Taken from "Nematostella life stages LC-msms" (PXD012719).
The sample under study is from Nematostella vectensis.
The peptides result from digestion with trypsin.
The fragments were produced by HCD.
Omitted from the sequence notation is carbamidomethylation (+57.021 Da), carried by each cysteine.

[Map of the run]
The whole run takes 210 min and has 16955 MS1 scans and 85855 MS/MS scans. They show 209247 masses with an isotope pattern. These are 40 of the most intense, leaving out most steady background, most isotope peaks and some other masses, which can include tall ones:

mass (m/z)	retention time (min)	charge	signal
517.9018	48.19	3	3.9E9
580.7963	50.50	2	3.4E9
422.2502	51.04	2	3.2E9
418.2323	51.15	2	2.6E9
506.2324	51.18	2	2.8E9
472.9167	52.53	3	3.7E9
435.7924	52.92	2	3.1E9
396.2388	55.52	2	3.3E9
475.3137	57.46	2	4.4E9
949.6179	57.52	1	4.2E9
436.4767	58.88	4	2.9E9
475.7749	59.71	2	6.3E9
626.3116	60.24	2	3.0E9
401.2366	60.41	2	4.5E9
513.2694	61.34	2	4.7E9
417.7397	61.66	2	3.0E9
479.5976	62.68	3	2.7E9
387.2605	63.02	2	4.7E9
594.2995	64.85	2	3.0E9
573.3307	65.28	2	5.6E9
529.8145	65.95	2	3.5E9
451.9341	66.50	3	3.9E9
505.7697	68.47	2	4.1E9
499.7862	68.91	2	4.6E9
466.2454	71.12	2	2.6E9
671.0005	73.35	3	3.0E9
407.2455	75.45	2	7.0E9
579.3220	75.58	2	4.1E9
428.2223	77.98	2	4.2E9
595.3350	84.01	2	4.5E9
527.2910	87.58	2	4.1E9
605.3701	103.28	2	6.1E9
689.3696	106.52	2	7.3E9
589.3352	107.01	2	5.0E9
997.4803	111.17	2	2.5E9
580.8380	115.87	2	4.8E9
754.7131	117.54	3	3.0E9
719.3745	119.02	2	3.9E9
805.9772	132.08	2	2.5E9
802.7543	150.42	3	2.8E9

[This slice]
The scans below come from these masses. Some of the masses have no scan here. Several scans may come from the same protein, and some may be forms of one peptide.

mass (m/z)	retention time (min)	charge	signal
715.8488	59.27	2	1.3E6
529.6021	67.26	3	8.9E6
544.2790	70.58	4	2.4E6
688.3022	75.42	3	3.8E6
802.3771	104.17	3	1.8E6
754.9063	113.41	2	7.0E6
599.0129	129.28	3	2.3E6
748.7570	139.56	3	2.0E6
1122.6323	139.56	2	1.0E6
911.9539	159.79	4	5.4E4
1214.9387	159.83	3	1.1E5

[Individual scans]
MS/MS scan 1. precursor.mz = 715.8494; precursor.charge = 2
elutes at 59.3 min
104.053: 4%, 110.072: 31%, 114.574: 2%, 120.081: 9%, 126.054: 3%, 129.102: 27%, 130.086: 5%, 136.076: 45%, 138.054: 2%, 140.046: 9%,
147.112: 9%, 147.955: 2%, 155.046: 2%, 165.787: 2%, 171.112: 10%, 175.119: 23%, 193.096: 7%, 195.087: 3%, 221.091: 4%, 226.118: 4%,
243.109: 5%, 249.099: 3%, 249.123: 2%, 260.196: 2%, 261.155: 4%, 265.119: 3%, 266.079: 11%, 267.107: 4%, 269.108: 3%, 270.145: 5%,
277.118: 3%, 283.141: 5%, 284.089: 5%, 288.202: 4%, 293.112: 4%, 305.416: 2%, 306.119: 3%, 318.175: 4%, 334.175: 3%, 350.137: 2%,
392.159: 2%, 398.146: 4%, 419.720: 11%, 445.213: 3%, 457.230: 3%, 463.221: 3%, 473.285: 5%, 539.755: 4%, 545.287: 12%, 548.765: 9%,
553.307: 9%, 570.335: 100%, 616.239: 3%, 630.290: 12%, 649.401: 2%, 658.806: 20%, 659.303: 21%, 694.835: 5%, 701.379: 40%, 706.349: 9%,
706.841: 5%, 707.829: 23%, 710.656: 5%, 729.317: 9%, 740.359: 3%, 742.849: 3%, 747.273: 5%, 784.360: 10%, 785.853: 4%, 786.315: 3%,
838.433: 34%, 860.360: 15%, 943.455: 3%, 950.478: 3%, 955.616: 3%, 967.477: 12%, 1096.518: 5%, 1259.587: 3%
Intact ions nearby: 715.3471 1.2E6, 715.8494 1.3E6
ID: IGYEEHMPGQLR as its M+1 isotope (99%)
From: Clu domain-containing protein (NEMVEDRAFT_v1g60050, A7RFD0)
Labelled peaks: 175.12 y1 +R, 288.20 y2 +L, 473.29 y4 +GQ, 570.34 y5 +P, 701.38 y6 +M, 838.43 y7 +H, 419.72 y7(2+), 967.48 y8 +E, 1096.52 y9 +E, 548.77 y9(2+), 1259.59 y10 +Y, 630.29 y10(2+), 658.81 y11(2+) +G, 171.11 b2 +IG, 334.18 b3 +Y, 463.22 b4 +E, 729.32 b6 +EH, 860.36 b7 +M, 553.31 y5-17, 539.76 y9-18(2+), 445.21 b4-18, 706.35 p-18(2+), 706.84 p-17(2+), 193.10 internal-GY-28, 221.09 internal-GY, 249.10 internal-EH-18, 265.12 internal-YE-28, 267.11 internal-EH, 269.11 internal-HM, 283.14 internal-PGQ, 293.11 internal-YE, 350.14 internal-GYE, 398.15 internal-EHM, 104.05 imm. M, 110.07 imm. H, 136.08 imm. Y, 659.30 y11(2+) isotope

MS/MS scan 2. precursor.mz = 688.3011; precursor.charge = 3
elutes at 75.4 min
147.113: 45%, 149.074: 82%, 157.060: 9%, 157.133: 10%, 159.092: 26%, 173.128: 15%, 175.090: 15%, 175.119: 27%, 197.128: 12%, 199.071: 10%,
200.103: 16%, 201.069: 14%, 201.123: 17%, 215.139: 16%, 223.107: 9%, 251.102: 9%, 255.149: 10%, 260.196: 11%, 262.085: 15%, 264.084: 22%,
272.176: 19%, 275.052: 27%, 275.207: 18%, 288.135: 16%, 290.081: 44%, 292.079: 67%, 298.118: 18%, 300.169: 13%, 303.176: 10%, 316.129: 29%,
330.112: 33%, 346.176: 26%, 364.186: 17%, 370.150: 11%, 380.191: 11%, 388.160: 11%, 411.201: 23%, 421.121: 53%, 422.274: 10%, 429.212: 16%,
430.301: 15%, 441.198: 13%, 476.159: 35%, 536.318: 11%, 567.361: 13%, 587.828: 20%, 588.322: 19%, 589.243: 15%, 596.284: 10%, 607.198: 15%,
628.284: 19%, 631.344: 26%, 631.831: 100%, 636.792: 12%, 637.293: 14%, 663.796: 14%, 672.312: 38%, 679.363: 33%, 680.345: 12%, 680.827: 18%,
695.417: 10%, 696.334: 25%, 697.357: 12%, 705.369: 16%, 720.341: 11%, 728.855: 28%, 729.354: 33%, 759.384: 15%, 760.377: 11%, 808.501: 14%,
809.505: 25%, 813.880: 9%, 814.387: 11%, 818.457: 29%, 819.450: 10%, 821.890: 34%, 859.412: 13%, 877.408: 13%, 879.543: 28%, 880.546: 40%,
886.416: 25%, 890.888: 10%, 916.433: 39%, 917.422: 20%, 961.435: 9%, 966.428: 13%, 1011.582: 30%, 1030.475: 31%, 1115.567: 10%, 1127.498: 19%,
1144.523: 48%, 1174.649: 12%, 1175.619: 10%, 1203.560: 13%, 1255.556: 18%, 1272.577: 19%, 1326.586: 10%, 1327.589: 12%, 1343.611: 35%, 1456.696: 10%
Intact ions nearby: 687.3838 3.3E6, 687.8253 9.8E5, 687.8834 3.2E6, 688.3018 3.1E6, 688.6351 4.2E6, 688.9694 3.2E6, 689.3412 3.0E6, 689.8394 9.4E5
ID: MCEWLAQNNGYCNFKK (99%)
From: ShKT domain-containing protein (NEMVEDRAFT_v1g233799, A7T1A9)
Labelled peaks: 147.11 y1 +K, 275.21 y2 +K, 422.27 y3 +F, 536.32 y4 +N, 859.41 y6 +YC, 916.43 y7 +G, 1030.48 y8 +N, 1144.52 y9 +N, 1272.58 y10 +Q, 636.79 y10(2+), 1343.61 y11 +A, 672.31 y11(2+), 1456.70 y12 +L, 728.86 y12(2+), 821.89 y13(2+) +W, 886.42 y14(2+) +E, 966.43 y15(2+) +C, 292.08 b2 +MC, 421.12 b3 +E, 607.20 b4 +W, 1127.50 y9-17, 1255.56 y10-17, 628.28 y10-17(2+), 1326.59 y11-17, 663.80 y11-17(2+), 720.34 y12-17(2+), 877.41 y14-18(2+), 264.08 a2, 411.20 internal-EWL-18, 429.21 internal-EWL, 476.16 internal-CEW, 589.24 internal-CEWL, 159.09 imm. W, 637.29 y10(2+) isotope, 729.35 y12(2+) isotope, 1327.59 y11-17 isotope

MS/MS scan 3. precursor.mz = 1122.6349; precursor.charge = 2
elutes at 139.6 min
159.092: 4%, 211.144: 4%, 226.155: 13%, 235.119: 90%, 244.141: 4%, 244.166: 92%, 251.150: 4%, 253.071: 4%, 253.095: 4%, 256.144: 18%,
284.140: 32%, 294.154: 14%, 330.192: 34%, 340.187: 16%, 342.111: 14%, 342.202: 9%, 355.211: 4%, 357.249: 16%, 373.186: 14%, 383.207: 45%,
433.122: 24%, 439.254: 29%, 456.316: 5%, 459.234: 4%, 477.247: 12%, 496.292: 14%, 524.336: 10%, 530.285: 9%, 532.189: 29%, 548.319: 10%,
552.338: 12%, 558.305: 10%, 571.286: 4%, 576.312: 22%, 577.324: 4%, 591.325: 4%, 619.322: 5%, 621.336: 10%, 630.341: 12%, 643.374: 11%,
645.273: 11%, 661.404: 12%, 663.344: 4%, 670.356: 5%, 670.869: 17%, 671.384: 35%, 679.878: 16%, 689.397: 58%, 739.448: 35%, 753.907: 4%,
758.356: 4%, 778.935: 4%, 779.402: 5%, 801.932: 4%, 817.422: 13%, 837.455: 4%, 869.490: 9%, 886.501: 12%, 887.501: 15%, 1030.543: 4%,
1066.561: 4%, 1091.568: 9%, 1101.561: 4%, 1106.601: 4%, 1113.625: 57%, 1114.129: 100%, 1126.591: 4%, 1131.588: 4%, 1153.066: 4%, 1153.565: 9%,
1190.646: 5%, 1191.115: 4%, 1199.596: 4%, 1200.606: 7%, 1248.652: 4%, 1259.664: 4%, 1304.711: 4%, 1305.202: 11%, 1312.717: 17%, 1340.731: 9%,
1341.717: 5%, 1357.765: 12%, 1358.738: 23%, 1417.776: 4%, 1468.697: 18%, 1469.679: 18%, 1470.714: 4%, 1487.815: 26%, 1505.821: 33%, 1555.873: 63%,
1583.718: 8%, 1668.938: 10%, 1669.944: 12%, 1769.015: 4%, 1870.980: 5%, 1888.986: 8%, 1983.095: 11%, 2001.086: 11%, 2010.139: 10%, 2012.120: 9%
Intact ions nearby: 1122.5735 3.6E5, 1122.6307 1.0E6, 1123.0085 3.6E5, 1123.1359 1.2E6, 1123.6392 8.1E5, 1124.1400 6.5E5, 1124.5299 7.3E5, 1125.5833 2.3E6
ID: HPLEVIPTPFQVFPWVIPK (99%)
From: Clu domain-containing protein (NEMVEDRAFT_v1g60050, A7RFD0)
Labelled peaks: 244.17 y2 +PK, 357.25 y3 +I, 456.32 y4 +V, 739.45 y6 +PW, 886.50 y7 +F, 1113.63 y9 +QV, 1357.77 y11 +PF, 1555.87 y13 +PT, 1668.94 y14 +I, 2010.14 y17 +LEV, 235.12 b2 +HP, 477.25 b4 +LE, 576.31 b5 +V, 689.40 b6 +I, 887.50 b8 +PT, 1259.66 b11 +PFQ, 630.34 b11(2+), 1358.74 b12 +V, 679.88 b12(2+), 1505.82 b13 +F, 801.93 b14(2+) +P, 2001.09 b17 +WVI, 226.16 y2-18, 330.19 b3-18, 459.23 b4-18, 558.31 b5-18, 671.38 b6-18, 869.49 b8-18, 621.34 b11-18(2+), 1340.73 b12-18, 1341.72 b12-17, 670.87 b12-18(2+), 1487.82 b13-18, 1870.98 b16-17, 1983.10 b17-18, 548.32 a5, 661.40 a6, 1114.13 p-17(2+), 211.14 internal-PL, 256.14 internal-PW-28, 284.14 internal-PW, 340.19 internal-PLE, 342.20 internal-LEV, 373.19 internal-PFQ, 383.21 internal-PWV, 439.25 internal-PLEV, 496.29 internal-PWVI, 552.34 internal-PLEVI, 571.29 internal-PTPFQ, 619.32 internal-PFQVF, 670.36 internal-PTPFQV, 159.09 imm. W, 1669.94 y14 isotope

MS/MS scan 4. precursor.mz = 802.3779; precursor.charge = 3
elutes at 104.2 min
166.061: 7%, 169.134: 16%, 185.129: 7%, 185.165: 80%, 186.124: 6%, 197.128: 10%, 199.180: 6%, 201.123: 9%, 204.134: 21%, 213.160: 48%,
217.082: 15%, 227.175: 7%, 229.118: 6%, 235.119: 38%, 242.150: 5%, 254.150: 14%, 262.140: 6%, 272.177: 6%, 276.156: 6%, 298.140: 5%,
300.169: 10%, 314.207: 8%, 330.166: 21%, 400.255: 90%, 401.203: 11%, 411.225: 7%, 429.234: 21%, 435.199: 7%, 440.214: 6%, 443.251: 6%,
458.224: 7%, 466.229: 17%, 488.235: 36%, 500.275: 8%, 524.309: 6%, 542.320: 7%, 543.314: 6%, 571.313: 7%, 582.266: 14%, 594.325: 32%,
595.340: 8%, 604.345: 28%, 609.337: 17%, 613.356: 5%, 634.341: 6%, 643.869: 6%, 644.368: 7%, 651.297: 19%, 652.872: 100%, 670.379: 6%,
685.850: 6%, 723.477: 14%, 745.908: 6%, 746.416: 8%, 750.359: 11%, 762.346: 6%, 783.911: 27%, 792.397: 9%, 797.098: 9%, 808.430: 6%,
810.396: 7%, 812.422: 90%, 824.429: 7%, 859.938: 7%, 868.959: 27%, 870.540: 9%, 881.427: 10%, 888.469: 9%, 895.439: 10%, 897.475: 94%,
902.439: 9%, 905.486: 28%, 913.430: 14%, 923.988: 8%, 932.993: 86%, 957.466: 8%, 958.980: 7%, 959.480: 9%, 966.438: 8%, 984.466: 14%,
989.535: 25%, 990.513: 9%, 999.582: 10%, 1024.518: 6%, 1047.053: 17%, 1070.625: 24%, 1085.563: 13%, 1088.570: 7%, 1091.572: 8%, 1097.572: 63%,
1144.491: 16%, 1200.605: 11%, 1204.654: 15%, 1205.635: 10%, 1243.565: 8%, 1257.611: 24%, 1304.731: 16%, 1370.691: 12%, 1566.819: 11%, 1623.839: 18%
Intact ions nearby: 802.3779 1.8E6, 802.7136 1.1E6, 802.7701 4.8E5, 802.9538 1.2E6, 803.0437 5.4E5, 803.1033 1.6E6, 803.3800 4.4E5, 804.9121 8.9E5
ID: MMKEEIFGPVVCAYVYPDEK (90%)
From: Multifunctional fusion protein (NEMVEDRAFT_v1g186547, A7S7A5)
Labelled peaks: 276.16 y2 +EK, 488.24 y4 +PD, 651.30 y5 +Y, 750.36 y6 +V, 913.43 y7 +Y, 984.47 y8 +A, 1144.49 y9 +C, 1243.57 y10 +V, 762.35 b6, 966.44 b8 +FG

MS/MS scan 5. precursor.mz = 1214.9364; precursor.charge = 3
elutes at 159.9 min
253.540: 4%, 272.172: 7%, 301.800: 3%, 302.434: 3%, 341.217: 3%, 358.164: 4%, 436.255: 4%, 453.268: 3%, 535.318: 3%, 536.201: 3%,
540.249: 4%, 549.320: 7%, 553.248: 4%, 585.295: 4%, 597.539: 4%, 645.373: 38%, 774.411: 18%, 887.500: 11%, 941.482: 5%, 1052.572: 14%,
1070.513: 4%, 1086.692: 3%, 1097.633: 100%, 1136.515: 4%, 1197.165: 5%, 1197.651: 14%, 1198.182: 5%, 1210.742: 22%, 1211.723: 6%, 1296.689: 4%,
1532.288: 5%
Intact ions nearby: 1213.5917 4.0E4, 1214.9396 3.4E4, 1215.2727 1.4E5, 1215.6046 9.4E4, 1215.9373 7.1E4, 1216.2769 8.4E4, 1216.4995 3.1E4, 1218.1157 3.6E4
ID: GNQGTVSTEDCTPPLQVFGSDELLPLLEPLYPR (60%)
From: Clu domain-containing protein (NEMVEDRAFT_v1g60050, A7RFD0), if the peptide is right
Labelled peaks: 272.17 y2 +PR, 645.37 y5 +PLY, 774.41 y6 +E, 887.50 y7 +L, 1097.63 y9 +PL, 549.32 y9(2+), 1210.74 y10 +L, 1197.17 y21(2+), 540.25 b6-17, 341.22 internal-LQV, 358.16 internal-DEL, 436.26 internal-PPLQ, 453.27 internal-ELLP

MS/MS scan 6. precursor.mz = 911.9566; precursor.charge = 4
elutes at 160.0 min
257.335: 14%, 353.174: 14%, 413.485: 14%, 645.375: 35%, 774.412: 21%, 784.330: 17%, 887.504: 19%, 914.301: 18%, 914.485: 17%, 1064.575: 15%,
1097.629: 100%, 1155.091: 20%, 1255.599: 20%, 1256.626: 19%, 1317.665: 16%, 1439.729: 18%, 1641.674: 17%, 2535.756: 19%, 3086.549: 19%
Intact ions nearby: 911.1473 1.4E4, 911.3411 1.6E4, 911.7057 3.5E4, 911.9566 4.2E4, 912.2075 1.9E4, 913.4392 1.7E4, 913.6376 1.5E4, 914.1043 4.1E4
ID: GNQGTVSTEDCTPPLQVFGSDELLPLLEPLYPR as its M+2 isotope (55%)
From: Clu domain-containing protein (NEMVEDRAFT_v1g60050, A7RFD0), if the peptide is right
Labelled peaks: 645.38 y5, 774.41 y6 +E, 887.50 y7 +L, 1097.63 y9 +PL, 3086.55 y27

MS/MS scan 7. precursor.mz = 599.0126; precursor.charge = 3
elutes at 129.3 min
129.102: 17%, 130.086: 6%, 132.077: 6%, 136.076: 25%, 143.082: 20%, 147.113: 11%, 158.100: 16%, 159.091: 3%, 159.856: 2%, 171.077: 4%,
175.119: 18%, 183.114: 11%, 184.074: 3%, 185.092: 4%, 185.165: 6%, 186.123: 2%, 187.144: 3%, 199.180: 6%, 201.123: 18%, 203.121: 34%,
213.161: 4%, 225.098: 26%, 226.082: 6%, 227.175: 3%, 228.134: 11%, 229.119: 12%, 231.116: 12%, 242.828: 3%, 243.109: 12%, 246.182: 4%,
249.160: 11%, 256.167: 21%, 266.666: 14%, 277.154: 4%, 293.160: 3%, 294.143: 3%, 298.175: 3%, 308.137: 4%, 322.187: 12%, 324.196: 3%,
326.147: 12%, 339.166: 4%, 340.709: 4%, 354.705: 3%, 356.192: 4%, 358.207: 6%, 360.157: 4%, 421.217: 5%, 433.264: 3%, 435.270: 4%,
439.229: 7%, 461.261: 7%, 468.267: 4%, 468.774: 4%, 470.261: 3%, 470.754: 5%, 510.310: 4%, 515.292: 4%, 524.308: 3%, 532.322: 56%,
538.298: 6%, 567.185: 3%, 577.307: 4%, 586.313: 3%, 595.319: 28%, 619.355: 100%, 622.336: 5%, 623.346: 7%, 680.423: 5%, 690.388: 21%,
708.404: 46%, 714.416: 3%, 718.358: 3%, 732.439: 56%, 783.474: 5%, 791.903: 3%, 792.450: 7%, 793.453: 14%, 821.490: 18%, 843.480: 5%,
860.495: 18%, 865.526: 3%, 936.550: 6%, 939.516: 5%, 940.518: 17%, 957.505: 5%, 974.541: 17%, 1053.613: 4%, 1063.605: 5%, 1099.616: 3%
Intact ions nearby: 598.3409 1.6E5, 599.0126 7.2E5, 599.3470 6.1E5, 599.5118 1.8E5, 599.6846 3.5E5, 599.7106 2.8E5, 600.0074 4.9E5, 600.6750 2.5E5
ID: SHTLVGLLNQLSPLFR (99%)
From: Clu domain-containing protein (NEMVEDRAFT_v1g60050, A7RFD0)
Labelled peaks: 175.12 y1 +R, 322.19 y2 +F, 435.27 y3 +L, 532.32 y4 +P, 266.67 y4(2+), 619.36 y5 +S, 732.44 y6 +L, 860.50 y7 +Q, 974.54 y8 +N, 225.10 b2 +SH, 326.15 b3 +T, 439.23 b4 +L, 538.30 b5 +V, 595.32 b6 +G, 708.40 b7 +L, 354.71 b7(2+), 821.49 b8 +L, 468.27 b9(2+) +N, 515.29 y4-17, 358.21 y6-17(2+), 308.14 b3-18, 421.22 b4-18, 577.31 b6-18, 690.39 b7-18, 623.35 b12-18(2+), 183.11 internal-LS-18, 185.09 internal-SP, 185.17 internal-LV-28, 199.18 internal-LL-28, 201.12 internal-LS, 213.16 internal-LV, 227.18 internal-LL, 228.13 internal-LN, 243.11 internal-NQ, 298.18 internal-LSP, 356.19 internal-LNQ

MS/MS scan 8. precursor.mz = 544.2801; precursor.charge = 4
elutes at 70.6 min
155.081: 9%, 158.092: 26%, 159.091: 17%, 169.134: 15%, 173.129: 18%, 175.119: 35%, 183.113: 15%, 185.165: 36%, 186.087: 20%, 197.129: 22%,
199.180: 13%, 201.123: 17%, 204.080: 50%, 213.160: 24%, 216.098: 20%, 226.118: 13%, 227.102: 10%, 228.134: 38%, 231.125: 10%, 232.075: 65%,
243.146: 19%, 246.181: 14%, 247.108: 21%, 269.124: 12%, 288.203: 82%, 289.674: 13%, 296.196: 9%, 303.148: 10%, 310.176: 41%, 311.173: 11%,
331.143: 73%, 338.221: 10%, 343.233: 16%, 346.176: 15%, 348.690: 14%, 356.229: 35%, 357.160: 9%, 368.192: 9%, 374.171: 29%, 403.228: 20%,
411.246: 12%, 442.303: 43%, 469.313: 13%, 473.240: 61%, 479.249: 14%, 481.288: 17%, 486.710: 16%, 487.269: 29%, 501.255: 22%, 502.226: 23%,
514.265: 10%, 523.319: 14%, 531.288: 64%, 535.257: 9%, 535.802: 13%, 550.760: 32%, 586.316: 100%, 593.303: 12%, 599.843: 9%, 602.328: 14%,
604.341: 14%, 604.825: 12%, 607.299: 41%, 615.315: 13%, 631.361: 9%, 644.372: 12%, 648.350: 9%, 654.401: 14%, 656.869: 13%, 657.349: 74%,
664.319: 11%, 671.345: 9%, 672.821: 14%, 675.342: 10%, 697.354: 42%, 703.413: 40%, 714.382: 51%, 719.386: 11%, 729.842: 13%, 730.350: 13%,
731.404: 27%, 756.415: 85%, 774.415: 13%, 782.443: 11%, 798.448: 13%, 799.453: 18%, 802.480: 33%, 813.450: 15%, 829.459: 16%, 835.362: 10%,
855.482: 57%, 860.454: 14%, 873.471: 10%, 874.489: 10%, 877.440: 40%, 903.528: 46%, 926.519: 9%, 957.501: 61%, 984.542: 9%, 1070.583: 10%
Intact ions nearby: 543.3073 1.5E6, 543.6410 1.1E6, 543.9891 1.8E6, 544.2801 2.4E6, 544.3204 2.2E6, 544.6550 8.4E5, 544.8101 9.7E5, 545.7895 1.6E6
ID: KHATFRDEDIMNLCPVVK as its M+1 isotope (90%)
From: Clu domain-containing protein (NEMVEDRAFT_v1g60050, A7RFD0)
Labelled peaks: 246.18 y2 +VK, 173.13 y3(2+) +V, 442.30 y4 +P, 602.33 y5 +C, 829.46 y7 +NL, 550.76 b9(2+), 607.30 b10(2+) +I, 672.82 b11(2+) +M, 729.84 b12(2+) +N, 730.35 b12(2+) isotope

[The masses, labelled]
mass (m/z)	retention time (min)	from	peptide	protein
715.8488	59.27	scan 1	IGYEEHMPGQLR as its M+1 isotope	Clu domain-containing protein (A7RFD0)
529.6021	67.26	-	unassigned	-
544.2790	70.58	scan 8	KHATFRDEDIMNLCPVVK as its M+1 isotope	Clu domain-containing protein (A7RFD0)
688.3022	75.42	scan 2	MCEWLAQNNGYCNFKK	ShKT domain-containing protein (A7T1A9)
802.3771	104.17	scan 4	MMKEEIFGPVVCAYVYPDEK	Multifunctional fusion protein (A7S7A5)
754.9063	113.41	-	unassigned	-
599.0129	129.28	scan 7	SHTLVGLLNQLSPLFR	Clu domain-containing protein (A7RFD0)
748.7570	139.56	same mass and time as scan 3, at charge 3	HPLEVIPTPFQVFPWVIPK	Clu domain-containing protein (A7RFD0)
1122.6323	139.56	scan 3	HPLEVIPTPFQVFPWVIPK	Clu domain-containing protein (A7RFD0)
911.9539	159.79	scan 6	GNQGTVSTEDCTPPLQVFGSDELLPLLEPLYPR as its M+2 isotope (uncertain)	Clu domain-containing protein (A7RFD0), if the peptide is right
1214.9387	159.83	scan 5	GNQGTVSTEDCTPPLQVFGSDELLPLLEPLYPR (uncertain)	Clu domain-containing protein (A7RFD0), if the peptide is right

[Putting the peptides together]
- Scans 1, 3, 7 and 8: 4 peptides of Clu domain-containing protein (NEMVEDRAFT_v1g60050, A7RFD0). These scans cover residues 218-233, 247-265, 283-294 and 872-889 of its 1128 residues. Scans 5 and 6 may belong here too.